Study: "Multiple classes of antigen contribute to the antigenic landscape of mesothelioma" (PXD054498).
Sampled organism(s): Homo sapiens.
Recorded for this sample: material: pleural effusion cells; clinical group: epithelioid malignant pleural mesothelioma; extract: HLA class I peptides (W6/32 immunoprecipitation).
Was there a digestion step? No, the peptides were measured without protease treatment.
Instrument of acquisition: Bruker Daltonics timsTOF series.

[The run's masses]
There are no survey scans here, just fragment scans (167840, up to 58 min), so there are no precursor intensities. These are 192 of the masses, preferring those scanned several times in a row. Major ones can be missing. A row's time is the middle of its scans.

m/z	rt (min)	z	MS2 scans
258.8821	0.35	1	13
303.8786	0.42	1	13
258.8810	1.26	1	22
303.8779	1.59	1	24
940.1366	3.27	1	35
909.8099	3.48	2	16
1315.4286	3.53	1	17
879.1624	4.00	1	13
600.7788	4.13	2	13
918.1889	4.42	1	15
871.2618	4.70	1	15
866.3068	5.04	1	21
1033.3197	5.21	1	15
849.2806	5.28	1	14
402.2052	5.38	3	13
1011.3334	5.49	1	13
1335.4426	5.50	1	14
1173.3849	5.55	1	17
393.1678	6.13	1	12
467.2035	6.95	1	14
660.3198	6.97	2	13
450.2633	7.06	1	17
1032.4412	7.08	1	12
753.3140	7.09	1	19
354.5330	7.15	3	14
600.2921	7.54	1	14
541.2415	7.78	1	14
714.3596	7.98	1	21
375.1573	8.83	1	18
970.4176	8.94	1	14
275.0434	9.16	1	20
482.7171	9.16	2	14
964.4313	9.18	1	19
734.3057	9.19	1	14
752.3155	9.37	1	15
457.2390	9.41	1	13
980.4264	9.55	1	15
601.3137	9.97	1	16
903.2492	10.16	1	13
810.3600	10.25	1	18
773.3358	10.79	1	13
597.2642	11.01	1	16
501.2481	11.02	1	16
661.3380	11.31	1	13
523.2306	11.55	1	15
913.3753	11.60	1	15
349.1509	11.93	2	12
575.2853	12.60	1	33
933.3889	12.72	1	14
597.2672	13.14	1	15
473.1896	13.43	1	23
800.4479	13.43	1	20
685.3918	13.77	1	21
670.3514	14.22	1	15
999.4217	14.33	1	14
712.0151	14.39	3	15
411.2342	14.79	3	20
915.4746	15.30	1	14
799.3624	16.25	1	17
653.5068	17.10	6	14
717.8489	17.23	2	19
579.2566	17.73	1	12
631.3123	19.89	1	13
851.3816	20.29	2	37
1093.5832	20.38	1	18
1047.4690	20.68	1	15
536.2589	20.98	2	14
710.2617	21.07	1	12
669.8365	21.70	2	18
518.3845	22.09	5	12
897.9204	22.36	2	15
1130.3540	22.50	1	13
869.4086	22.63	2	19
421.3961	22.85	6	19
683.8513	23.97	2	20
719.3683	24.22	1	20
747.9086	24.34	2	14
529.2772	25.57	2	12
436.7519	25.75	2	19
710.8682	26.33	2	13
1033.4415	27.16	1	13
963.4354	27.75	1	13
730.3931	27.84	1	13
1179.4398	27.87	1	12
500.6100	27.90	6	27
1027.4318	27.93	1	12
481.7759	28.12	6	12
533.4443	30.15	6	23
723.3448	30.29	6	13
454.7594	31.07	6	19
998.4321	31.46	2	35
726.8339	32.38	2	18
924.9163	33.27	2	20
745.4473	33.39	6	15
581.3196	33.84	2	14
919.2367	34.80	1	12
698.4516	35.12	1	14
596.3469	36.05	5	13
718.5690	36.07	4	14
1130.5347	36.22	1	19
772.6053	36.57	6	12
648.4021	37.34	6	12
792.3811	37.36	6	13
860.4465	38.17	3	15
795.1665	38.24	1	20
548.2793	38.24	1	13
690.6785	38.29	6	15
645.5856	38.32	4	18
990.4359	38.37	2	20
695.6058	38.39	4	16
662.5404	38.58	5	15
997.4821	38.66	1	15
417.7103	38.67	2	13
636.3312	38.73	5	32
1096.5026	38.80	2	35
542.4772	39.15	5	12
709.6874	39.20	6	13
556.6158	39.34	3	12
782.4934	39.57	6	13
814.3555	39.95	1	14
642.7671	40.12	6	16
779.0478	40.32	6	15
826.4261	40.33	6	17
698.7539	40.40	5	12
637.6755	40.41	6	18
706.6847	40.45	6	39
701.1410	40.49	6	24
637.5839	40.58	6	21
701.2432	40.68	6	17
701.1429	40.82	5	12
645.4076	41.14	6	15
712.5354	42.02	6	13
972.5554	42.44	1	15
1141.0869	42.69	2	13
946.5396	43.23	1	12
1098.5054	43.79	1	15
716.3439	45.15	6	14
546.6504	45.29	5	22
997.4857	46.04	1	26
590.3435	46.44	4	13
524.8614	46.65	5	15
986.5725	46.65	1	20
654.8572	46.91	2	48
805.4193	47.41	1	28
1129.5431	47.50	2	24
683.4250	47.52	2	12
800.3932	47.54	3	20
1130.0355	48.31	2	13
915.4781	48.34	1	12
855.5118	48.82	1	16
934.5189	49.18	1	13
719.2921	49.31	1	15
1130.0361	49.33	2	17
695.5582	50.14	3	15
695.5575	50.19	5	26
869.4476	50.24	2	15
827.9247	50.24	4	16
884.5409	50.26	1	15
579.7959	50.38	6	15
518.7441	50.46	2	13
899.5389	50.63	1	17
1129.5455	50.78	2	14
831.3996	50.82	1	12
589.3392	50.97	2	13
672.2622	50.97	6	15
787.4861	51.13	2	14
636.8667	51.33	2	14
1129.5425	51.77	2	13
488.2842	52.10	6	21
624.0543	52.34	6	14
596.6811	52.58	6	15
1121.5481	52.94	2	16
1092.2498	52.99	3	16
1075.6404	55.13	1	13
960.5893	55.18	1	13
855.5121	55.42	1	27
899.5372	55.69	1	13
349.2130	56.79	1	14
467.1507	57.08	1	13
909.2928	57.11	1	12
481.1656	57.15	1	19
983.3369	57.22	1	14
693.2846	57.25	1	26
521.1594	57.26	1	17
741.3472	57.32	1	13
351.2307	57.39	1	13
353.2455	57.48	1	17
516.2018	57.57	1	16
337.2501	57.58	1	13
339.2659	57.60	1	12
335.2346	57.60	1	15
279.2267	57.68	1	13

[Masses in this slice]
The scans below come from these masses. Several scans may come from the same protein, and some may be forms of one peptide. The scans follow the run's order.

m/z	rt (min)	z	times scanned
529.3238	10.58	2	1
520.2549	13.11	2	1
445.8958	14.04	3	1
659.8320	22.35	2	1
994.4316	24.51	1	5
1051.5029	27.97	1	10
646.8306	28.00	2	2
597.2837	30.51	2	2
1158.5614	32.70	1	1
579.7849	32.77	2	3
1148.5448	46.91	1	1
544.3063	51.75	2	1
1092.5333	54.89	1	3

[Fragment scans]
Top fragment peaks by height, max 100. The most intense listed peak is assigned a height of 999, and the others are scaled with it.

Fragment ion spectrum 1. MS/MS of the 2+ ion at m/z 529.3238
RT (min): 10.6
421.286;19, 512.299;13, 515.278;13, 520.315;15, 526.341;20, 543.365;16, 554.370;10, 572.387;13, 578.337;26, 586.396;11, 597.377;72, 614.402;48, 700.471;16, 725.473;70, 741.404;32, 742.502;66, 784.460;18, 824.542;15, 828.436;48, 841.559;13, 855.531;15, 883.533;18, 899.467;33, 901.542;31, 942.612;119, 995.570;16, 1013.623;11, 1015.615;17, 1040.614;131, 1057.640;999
Peptide call: DTVKALRVR (prob. 99%)
From: Monocyte differentiation antigen CD14 (CD14, P08571)
Assigned peaks: y7^2+ = 421.286, b5 = 515.278, parent-18^2+ = 520.315, y4-17 = 526.341, y4 = 543.365, y5-17 = 597.377, y5 = 614.402, y6-17 = 725.473, y6 = 742.502, b7 = 784.460, y7-17 = 824.542, y7 = 841.559, a8 = 855.531, b8 = 883.533, y8 = 942.612, parent = 1057.640
Apparently also in the isolation window: SAASYFQKR, 2+, precursor 529.27. Ions: y4 = 578.337, y5 = 741.404, y6 = 828.436, y7 = 899.467

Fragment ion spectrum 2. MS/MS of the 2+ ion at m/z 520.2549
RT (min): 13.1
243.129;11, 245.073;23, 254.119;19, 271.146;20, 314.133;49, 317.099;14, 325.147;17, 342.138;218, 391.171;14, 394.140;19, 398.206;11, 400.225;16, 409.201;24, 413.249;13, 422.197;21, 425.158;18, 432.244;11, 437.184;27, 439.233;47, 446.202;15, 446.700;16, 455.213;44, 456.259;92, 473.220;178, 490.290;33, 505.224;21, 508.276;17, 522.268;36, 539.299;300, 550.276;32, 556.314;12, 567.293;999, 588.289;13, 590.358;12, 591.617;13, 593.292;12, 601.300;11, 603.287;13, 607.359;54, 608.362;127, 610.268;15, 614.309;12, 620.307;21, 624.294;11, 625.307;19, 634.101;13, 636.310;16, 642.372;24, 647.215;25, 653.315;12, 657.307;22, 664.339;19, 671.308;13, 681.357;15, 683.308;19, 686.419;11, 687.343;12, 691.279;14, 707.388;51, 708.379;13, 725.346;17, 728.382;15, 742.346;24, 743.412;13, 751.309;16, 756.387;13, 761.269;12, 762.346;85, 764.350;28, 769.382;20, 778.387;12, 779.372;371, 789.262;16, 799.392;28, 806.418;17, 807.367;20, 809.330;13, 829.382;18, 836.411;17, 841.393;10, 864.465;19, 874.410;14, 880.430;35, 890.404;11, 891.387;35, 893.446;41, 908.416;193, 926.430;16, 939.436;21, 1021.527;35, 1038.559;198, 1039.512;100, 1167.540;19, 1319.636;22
Peptide call: NRAPQPDEL (prob. 99%)
From: Monocyte differentiation antigen CD14 (CD14, P08571)
Assigned peaks: y2-18 = 243.129, internal DE = 245.073, b2-17 = 254.119, b2 = 271.146, b3-17 = 325.147, b4-17 = 422.197, b4 = 439.233, b8-17^2+ = 446.202, b8-17^2+ M+1 = 446.700, y4-18 = 455.213, y4 = 473.220, a5 = 539.299, b5-17 = 550.276, b5 = 567.293, y5 = 601.300, b6 = 664.339, b7-17 = 762.346, y7 = 769.382, b7 = 779.372, a8 = 880.430, b8-18 = 890.404, b8-17 = 891.387, b8 = 908.416, parent = 1039.512

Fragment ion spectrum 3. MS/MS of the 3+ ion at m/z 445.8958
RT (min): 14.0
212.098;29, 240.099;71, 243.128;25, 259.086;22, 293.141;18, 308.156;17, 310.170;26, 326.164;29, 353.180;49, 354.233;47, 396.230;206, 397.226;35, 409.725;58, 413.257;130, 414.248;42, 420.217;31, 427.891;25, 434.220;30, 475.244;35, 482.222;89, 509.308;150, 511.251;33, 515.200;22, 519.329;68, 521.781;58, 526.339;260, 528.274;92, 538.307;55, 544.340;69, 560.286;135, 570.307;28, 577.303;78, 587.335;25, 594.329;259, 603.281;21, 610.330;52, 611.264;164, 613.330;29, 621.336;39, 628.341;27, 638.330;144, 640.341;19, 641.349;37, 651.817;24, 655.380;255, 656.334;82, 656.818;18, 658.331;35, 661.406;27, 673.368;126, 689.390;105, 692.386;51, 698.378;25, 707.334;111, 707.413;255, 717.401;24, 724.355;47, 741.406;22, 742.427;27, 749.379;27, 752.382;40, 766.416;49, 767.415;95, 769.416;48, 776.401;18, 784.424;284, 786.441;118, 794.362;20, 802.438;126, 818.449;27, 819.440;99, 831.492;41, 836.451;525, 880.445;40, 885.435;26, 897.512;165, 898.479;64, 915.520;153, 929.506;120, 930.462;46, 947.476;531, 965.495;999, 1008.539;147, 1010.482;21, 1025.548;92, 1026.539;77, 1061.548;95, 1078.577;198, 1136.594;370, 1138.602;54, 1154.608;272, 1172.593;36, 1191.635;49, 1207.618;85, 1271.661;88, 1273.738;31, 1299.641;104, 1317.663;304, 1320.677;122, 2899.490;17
Peptide call: QEIEEIRQKY (prob. 99%)
From: Serine/threonine-protein kinase 4 (STK4, Q13043)
Assigned peaks: b2-18 = 240.099, internal EI = 243.128, internal EE = 259.086, y2 = 310.170, b3-18 = 353.180, y6-18^2+ = 409.725, internal RQK = 413.257, y3-18 = 420.217, b4-18 = 482.222, internal IRQK = 526.339, internal EEIR = 528.274, y4-17 = 577.303, y4 = 594.329, b5-18 = 611.264, y5 = 707.413, y6-18 = 818.449, y6 = 836.451, b7-18 = 880.445, y7-18 = 947.476, y7 = 965.495, y8-17 = 1061.548, y8 = 1078.577, b9-18 = 1136.594, b9 = 1154.608, y9 = 1207.618

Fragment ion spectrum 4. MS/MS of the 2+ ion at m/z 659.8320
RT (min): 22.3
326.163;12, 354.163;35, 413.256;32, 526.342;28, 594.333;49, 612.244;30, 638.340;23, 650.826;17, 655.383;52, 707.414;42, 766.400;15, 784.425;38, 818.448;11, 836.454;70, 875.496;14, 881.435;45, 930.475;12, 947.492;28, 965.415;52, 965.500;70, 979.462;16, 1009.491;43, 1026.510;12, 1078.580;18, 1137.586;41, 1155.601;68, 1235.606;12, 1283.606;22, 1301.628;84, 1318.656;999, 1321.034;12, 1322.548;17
Against scan 3, this peptide measures about 17.02 Da lighter. The peaks in common include scan 3's y4, y5, y6, y7 and y8. Moved by the same mass: scan 3's b9 to 1137.586.
Peptide call: (-17.03)-QEIEEIRQKY (prob. 99%)
From: Serine/threonine-protein kinase 4 (STK4, Q13043)
Assigned peaks: a3 = 326.163, b3 = 354.163, internal RQK = 413.256, internal IRQK = 526.342, y4 = 594.333, b5 = 612.244, parent-18^2+ = 650.826, y5 = 707.414, y6-18 = 818.448, y6 = 836.454, b7 = 881.435, y7-18 = 947.492, y7 = 965.500, b8 = 1009.491, y8 = 1078.580, b9 = 1137.586, parent = 1318.656

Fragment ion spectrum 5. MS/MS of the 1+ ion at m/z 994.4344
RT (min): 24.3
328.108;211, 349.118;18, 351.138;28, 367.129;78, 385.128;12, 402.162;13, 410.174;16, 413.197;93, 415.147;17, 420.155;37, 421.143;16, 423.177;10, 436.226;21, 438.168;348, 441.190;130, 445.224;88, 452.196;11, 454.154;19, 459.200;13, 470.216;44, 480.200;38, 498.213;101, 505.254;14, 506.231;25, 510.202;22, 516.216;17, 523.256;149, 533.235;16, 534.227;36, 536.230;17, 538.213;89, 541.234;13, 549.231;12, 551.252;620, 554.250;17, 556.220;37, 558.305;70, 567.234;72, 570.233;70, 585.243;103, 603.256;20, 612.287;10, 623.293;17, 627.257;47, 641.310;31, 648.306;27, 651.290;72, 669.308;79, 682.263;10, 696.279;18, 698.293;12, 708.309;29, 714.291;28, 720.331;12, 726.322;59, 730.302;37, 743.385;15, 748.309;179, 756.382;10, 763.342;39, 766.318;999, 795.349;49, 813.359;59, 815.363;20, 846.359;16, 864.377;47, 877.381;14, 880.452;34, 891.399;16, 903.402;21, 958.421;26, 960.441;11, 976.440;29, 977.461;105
Peptide call: EVPDDLGSY (prob. 99%)
From: Protein unc-13 homolog A (UNC13A, Q9UPW8)
Assigned peaks: internal PDD = 328.108, a4 = 413.197, b4-18 = 423.177, b4 = 441.190, internal PDDLG = 498.213, y5-18 = 536.230, b5-18 = 538.213, y5 = 554.250, b5 = 556.220, internal PDDLGS = 585.243, a6 = 641.310, b6-18 = 651.290, b6 = 669.308, b7-18 = 708.309, b7 = 726.322, y7-18 = 748.309, y7 = 766.318, b8-18 = 795.349, b8 = 813.359, parent-18 = 976.440

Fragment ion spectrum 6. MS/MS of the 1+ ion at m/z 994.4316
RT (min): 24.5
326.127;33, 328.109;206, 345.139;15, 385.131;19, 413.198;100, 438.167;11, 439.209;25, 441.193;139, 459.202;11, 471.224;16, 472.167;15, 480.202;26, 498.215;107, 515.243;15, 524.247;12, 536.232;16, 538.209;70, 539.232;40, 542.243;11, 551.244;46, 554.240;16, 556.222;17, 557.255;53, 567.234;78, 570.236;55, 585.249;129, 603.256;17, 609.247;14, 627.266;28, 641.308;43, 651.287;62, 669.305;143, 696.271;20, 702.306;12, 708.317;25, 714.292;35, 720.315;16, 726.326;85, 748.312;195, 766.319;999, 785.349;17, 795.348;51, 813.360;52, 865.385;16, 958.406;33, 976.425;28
The same precursor as scan 5 and at about the same time. The peaks in common include that scan's b4, b5, b6, b7, b8, y5 and y7.
Peptide call: EVPDDLGSY (prob. 99%)
From: Protein unc-13 homolog A (UNC13A, Q9UPW8)
Assigned peaks: y3 = 326.127, internal PDD = 328.109, a4 = 413.198, y4 = 439.209, b4 = 441.193, internal PDDLG = 498.215, y5-18 = 536.232, b5-18 = 538.209, y5 = 554.240, b5 = 556.222, internal PDDLGS = 585.249, a6 = 641.308, b6-18 = 651.287, b6 = 669.305, b7-18 = 708.317, b7 = 726.326, y7-18 = 748.312, y7 = 766.319, a8 = 785.349, b8-18 = 795.348, b8 = 813.360, y8 = 865.385, parent-18 = 976.425

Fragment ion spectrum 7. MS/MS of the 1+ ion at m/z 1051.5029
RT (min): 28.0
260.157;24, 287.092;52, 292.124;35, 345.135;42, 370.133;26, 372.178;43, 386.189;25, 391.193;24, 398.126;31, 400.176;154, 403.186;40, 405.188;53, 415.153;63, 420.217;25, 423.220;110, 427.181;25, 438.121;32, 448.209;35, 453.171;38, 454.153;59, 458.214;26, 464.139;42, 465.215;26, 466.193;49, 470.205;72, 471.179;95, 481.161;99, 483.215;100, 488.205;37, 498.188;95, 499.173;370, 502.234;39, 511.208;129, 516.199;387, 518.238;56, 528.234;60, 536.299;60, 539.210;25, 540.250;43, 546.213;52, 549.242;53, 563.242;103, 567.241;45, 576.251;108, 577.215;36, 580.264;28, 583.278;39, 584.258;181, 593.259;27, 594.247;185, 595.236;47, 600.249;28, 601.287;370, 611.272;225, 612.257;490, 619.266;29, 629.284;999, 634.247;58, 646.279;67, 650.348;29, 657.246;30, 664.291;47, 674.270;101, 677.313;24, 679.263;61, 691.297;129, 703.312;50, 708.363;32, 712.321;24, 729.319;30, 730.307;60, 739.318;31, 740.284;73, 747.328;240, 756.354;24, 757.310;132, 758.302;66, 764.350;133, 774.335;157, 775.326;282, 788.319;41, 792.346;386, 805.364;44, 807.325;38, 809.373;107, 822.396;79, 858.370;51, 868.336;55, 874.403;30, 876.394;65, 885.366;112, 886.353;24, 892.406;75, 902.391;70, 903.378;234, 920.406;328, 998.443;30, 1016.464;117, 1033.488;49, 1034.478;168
Peptide call: TQDGNIYQL (prob. 99%)
From: Proteasomal ATPase-associated factor 1 (PAAF1, Q9BRP4)
Assigned peaks: y2 = 260.157, internal DGN = 287.092, internal YQ = 292.124, b3 = 345.135, internal NIY = 391.193, internal DGNI = 400.176, internal QDGN = 415.153, y3 = 423.220, internal GNIY = 448.209, a5 = 488.205, b5-18 = 498.188, b5-17 = 499.173, b5 = 516.199, y4 = 536.299, a6 = 601.287, b6-18 = 611.272, b6-17 = 612.257, b6 = 629.284, y5 = 650.348, a7 = 764.350, b7-18 = 774.335, b7-17 = 775.326, b7 = 792.346, y7-17 = 805.364, y7 = 822.396, a8 = 892.406, b8-18 = 902.391, b8-17 = 903.378, b8 = 920.406, parent-18 = 1033.488, parent-17 = 1034.478

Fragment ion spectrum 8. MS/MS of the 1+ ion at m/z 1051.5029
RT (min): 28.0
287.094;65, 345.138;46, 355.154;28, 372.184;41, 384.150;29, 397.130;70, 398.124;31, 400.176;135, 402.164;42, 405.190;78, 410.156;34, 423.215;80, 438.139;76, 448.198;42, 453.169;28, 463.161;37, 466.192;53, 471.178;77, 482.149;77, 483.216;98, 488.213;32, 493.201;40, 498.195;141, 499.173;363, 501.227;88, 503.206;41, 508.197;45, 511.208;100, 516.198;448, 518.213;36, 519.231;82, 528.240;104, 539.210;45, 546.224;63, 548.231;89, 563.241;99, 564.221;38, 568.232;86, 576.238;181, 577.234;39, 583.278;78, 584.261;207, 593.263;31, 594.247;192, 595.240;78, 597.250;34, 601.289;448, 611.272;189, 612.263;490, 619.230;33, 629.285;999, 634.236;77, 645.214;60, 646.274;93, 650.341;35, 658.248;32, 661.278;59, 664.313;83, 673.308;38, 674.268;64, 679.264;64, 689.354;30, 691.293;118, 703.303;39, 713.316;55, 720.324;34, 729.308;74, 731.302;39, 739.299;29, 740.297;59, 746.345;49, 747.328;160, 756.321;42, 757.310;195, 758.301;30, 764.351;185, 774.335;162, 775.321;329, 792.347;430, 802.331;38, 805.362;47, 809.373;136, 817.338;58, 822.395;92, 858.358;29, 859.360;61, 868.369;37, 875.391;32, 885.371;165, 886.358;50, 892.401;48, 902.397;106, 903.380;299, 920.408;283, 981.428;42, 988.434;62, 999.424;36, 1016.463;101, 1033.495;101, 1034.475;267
Same precursor as scan 7 and at about the same time. Shared peaks include that scan's b3, b5, b6, b7, b8, y3, y5 and y7.
Peptide call: TQDGNIYQL (prob. 99%)
From: Proteasomal ATPase-associated factor 1 (PAAF1, Q9BRP4)
Assigned peaks: internal DGN = 287.094, b3 = 345.138, b4-18 = 384.150, internal DGNI = 400.176, b4 = 402.164, y3 = 423.215, a5 = 488.213, b5-18 = 498.195, b5-17 = 499.173, b5 = 516.198, a6 = 601.289, b6-18 = 611.272, b6-17 = 612.263, b6 = 629.285, y5 = 650.341, a7 = 764.351, b7-18 = 774.335, b7-17 = 775.321, b7 = 792.347, y7-17 = 805.362, y7 = 822.395, a8 = 892.401, b8-18 = 902.397, b8-17 = 903.380, b8 = 920.408, parent-18 = 1033.495, parent-17 = 1034.475

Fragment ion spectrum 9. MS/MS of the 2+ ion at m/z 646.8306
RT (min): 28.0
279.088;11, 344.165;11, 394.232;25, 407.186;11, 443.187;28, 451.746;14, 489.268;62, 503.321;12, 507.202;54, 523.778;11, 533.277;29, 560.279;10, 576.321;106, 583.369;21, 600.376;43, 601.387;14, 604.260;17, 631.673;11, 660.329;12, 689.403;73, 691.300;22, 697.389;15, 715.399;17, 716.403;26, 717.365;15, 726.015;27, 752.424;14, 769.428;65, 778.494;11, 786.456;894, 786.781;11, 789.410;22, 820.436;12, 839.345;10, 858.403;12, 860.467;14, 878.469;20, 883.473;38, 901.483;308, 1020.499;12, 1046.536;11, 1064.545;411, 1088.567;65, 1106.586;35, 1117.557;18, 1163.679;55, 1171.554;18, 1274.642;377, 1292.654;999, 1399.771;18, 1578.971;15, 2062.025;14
Peptide call: EVYDPLSKRW (prob. 99%)
From: Actin-binding protein IPP (IPP, Q9Y573)
Assigned peaks: b4 = 507.202, y4 = 576.321, b5 = 604.260, y5 = 689.403, y6-17 = 769.428, y6 = 786.456, y7-18 = 883.473, y7 = 901.483, y8-18 = 1046.536, y8 = 1064.545, b9 = 1088.567, parent = 1292.654

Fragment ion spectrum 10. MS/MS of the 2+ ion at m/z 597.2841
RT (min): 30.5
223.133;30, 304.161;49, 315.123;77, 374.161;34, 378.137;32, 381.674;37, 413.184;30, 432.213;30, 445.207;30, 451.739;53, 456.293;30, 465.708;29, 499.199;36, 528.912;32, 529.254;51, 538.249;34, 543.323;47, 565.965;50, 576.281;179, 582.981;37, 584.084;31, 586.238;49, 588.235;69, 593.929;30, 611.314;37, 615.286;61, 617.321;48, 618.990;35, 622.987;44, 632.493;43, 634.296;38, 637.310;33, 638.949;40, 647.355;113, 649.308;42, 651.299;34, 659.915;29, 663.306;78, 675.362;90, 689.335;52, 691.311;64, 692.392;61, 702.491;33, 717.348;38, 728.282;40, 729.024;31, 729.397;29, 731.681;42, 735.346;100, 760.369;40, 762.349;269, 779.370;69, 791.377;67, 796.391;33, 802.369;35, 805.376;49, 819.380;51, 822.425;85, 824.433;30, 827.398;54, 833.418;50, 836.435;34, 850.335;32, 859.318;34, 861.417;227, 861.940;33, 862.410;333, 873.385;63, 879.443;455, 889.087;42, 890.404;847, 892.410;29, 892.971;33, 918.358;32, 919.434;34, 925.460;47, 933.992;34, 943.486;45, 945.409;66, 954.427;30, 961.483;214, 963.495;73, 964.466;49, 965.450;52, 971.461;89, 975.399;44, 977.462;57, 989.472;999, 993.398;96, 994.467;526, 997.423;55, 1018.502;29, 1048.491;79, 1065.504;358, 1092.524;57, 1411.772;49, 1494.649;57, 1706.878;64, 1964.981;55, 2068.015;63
Peptide call: GAADGSRFQVW (prob. 99%)
From: 5-hydroxymethyl-dUMP N-hydrolase (DNPH1, O43598)
Assigned peaks: y2 = 304.161, b4 = 315.123, b8^2+ = 381.674, y3 = 432.213, b7 = 615.286, b8 = 762.349, y6-17 = 805.376, y6 = 822.425, y7-18 = 861.417, y7-17 = 862.410, b9-17 = 873.385, y7 = 879.443, b9 = 890.404, a10 = 961.483, b10-18 = 971.461, y8-17 = 977.462, b10 = 989.472, y8 = 994.467, y9-17 = 1048.491, y9 = 1065.504

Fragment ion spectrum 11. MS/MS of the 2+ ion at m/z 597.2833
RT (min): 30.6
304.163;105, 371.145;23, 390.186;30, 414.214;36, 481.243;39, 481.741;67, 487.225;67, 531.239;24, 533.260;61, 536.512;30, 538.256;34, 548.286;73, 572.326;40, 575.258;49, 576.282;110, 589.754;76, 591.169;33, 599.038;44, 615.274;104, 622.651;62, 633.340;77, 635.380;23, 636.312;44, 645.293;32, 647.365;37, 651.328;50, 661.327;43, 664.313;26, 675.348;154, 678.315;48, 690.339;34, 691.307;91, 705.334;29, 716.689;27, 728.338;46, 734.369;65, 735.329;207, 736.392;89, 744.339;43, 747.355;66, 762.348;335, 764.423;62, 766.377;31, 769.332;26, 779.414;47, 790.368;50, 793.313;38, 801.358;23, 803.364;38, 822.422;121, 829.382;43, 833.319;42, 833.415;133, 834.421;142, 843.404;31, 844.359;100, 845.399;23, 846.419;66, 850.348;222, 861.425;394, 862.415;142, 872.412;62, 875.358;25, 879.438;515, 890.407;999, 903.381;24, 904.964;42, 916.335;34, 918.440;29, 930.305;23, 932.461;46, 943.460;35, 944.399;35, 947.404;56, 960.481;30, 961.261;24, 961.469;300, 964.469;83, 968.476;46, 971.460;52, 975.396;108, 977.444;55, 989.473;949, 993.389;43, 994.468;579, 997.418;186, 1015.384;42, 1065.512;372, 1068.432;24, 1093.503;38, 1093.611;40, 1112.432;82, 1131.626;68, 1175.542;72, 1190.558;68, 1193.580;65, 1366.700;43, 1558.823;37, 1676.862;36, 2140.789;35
The same precursor as scan 10 and at about the same time. The peaks in common include that scan's b8, b9, b10, y2, y6, y7, y8 and y9.
Peptide call: GAADGSRFQVW (prob. 99%)
From: 5-hydroxymethyl-dUMP N-hydrolase (DNPH1, O43598)
Assigned peaks: y2 = 304.163, y3-18 = 414.214, y9^2+ = 533.260, b7 = 615.274, b8-18 = 744.339, b8 = 762.348, y6 = 822.422, y7-18 = 861.425, y7-17 = 862.415, y7 = 879.438, b9 = 890.407, a10 = 961.469, b10-18 = 971.460, y8-17 = 977.444, b10 = 989.473, y8 = 994.468, y9 = 1065.512

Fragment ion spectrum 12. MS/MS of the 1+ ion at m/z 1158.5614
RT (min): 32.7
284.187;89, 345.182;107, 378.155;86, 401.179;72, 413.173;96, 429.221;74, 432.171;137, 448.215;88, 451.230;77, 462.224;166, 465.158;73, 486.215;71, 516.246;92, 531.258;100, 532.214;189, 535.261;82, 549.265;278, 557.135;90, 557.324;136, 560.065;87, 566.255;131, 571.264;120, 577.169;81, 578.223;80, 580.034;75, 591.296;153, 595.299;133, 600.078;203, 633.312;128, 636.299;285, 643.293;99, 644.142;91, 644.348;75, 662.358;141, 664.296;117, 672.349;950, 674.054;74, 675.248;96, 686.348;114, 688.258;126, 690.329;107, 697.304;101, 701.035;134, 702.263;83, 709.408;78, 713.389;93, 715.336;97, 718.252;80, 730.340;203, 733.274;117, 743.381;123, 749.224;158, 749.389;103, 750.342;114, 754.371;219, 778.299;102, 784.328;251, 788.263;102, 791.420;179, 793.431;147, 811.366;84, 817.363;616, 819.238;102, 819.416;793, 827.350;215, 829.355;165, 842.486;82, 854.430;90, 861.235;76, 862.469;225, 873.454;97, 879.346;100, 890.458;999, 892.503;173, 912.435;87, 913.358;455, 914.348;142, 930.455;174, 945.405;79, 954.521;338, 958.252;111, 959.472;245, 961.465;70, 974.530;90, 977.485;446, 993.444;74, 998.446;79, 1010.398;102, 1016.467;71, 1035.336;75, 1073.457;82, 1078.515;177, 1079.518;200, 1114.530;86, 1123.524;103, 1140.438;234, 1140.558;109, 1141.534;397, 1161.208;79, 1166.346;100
Peptide call: DIISKDFASY (prob. 99%)
From: Protein unc-13 homolog A (UNC13A, Q9UPW8)
Assigned peaks: internal KDFA = 462.224, b5 = 557.324, a6 = 644.348, b6 = 672.349, y6 = 730.340, a7 = 791.420, y7 = 817.363, b7 = 819.416, a8 = 862.469, b8 = 890.458, y8-18 = 912.435, y8 = 930.455, b9-18 = 959.472, b9 = 977.485, parent-18 = 1140.558, parent-17 = 1141.534

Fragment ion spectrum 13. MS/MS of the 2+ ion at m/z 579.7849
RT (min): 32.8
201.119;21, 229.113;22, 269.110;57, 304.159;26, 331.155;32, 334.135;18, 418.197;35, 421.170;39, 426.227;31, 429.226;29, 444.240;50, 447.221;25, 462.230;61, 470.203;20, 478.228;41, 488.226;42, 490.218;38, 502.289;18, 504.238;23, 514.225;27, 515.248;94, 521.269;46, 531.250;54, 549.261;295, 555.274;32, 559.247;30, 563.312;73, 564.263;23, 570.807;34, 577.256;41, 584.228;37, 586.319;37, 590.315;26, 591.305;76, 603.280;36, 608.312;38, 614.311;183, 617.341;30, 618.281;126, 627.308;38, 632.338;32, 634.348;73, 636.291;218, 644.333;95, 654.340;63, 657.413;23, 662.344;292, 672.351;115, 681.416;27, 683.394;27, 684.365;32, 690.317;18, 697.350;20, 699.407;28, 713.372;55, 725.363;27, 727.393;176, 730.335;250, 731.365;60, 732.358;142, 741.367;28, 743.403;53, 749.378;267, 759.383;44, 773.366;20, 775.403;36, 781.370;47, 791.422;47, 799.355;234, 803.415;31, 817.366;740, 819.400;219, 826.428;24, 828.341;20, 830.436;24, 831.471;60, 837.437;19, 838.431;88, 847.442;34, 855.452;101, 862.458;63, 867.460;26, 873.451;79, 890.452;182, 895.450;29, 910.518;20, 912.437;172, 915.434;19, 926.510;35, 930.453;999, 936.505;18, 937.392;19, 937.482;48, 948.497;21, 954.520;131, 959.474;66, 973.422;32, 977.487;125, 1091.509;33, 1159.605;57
The same neutral mass as scan 12, at another charge and at about the same time. Shared peaks include that scan's b6, b8, b9, y6, y7 and y8.
Peptide call: DIISKDFASY (prob. 99%)
From: Protein unc-13 homolog A (UNC13A, Q9UPW8)
Assigned peaks: a2 = 201.119, b2 = 229.113, y2 = 269.110, internal SKD = 331.155, internal DFA = 334.135, internal DFAS = 421.170, b4 = 429.226, internal ISKD = 444.240, internal KDFA = 462.230, internal SKDF = 478.228, y5-18 = 584.228, b6-18 = 654.340, b6 = 672.351, y6 = 730.335, y7-18 = 799.355, y7 = 817.366, a8 = 862.458, b8 = 890.452, y8-18 = 912.437, y8 = 930.453, b9-18 = 959.474, b9 = 977.487

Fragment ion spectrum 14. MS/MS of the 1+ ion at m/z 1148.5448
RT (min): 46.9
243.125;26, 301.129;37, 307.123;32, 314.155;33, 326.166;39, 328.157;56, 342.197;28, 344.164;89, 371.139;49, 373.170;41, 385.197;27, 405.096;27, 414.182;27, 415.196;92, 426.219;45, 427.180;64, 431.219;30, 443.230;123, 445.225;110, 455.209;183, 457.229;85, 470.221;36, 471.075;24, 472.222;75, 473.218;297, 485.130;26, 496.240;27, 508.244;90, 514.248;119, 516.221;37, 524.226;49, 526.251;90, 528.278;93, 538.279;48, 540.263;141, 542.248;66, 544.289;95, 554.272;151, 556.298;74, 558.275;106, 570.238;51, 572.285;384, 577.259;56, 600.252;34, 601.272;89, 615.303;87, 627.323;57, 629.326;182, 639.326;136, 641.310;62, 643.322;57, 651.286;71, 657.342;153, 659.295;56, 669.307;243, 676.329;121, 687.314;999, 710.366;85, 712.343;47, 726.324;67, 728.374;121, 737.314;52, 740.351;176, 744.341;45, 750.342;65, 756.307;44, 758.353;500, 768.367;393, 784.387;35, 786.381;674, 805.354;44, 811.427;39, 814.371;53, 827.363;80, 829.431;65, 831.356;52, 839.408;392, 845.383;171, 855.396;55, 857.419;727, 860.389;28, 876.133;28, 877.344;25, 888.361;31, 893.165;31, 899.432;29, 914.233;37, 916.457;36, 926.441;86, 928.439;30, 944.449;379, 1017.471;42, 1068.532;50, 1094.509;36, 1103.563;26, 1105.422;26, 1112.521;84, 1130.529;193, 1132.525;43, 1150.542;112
Peptide call: ETLEVDVASW (prob. 99%)
From: Dual specificity mitogen-activated protein kinase kinase 7 (MAP2K7, O14733)
Assigned peaks: internal LEV = 342.197, internal DVAS = 373.170, a4 = 445.225, internal LEVD = 457.229, b4 = 473.218, a5 = 544.289, b5-18 = 554.272, b5 = 572.285, y5 = 577.259, b6-18 = 669.307, y6 = 676.329, b6 = 687.314, b7-18 = 768.367, b7 = 786.381, y7 = 805.354, a8 = 829.431, b8-18 = 839.408, b8 = 857.419, a9 = 916.457, b9-18 = 926.441, b9 = 944.449, parent-18 = 1130.529

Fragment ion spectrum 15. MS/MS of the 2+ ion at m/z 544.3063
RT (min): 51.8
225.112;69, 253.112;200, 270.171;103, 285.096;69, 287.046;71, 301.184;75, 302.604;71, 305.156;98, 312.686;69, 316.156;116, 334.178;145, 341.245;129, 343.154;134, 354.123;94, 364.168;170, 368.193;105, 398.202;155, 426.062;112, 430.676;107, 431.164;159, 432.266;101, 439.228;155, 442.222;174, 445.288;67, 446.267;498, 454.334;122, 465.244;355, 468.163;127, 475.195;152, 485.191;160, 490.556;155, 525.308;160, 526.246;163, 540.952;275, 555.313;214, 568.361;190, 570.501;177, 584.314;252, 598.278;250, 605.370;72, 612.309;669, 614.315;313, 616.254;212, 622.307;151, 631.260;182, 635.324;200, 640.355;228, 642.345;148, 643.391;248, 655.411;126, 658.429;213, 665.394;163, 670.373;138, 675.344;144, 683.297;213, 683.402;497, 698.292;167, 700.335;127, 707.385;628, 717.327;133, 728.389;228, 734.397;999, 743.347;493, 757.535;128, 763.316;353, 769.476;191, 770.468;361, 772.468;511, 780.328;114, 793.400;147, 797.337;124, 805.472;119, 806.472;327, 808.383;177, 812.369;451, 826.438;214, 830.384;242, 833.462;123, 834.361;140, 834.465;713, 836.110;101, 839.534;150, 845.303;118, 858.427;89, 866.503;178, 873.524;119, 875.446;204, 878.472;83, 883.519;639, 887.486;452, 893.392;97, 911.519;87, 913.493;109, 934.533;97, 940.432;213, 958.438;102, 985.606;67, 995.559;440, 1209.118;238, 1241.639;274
Peptide call: SLDNIVKLW (prob. 99%)
From: Ribosome biogenesis protein WDR12 (WDR12, Q9GZL7)
Assigned peaks: b3 = 316.156, y3 = 446.267, b5-17 = 526.246, b6 = 642.345, y5 = 658.429, b7 = 770.468, y6 = 772.468, b8-17 = 866.503, b8 = 883.519, y7 = 887.486

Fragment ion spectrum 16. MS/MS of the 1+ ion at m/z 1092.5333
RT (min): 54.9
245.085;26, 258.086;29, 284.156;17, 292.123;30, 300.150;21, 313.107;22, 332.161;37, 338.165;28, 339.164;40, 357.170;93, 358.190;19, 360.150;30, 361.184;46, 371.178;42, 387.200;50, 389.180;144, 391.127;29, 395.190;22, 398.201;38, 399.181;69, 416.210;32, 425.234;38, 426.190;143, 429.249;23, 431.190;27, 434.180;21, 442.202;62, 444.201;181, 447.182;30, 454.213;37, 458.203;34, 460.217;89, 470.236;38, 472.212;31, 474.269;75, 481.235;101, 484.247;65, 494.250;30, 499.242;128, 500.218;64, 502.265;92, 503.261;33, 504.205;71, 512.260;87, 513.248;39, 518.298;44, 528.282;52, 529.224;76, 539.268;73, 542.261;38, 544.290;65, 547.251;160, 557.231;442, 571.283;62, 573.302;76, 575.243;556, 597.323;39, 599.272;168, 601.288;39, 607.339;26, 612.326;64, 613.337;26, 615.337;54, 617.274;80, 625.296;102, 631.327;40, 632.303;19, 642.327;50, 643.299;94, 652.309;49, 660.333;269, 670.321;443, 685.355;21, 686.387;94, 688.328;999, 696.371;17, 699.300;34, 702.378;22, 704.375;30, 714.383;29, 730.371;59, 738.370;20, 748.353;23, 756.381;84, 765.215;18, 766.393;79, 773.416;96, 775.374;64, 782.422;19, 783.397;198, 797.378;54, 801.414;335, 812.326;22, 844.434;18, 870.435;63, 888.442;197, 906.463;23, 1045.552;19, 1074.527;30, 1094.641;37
Peptide call: DALGSMLISW (prob. 99%)
From: Survival motor neuron protein (SMN1, Q16637)
Assigned peaks: y2 = 292.123, b3 = 300.150, internal SML = 332.161, b4 = 357.170, y3-18 = 387.200, internal LGSM = 389.180, a5 = 416.210, b5-18 = 426.190, b5 = 444.201, y4 = 518.298, a6 = 547.251, b6-18 = 557.231, b6 = 575.243, y5-18 = 631.327, a7 = 660.333, b7-18 = 670.321, b7 = 688.328, a8 = 773.416, y7-18 = 775.374, b8-18 = 783.397, b8 = 801.414, b9-18 = 870.435, b9 = 888.442, y8 = 906.463, parent-18 = 1074.527

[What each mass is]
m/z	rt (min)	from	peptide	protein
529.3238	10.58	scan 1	DTVKALRVR	CD14
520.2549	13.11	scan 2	NRAPQPDEL	CD14
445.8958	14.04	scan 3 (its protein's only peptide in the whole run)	QEIEEIRQKY	STK4 (rests on one peptide)
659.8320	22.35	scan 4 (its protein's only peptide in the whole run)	(-17.03)-QEIEEIRQKY	STK4 (rests on one peptide)
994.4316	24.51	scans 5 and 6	EVPDDLGSY	UNC13A
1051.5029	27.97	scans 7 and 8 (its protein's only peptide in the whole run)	TQDGNIYQL	PAAF1 (rests on one peptide)
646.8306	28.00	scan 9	EVYDPLSKRW	IPP
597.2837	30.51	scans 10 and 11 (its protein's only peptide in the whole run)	GAADGSRFQVW	DNPH1 (rests on one peptide)
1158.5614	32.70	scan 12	DIISKDFASY	UNC13A
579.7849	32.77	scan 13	DIISKDFASY	UNC13A
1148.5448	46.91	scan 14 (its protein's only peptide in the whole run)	ETLEVDVASW	MAP2K7 (rests on one peptide)
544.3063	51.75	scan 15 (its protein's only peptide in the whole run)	SLDNIVKLW	WDR12 (rests on one peptide)
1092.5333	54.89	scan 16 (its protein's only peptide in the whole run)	DALGSMLISW	SMN1 (rests on one peptide)

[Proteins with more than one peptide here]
- Scans 1 and 2: 2 peptides of Monocyte differentiation antigen CD14 (CD14, P08571). These scans cover residues 84-92 and 310-318 of its 375 residues.
- Scans 5, 6, 12 and 13: 2 peptides of Protein unc-13 homolog A (UNC13A, Q9UPW8). These scans cover residues 350-358 and 1234-1243 of its 1703 residues.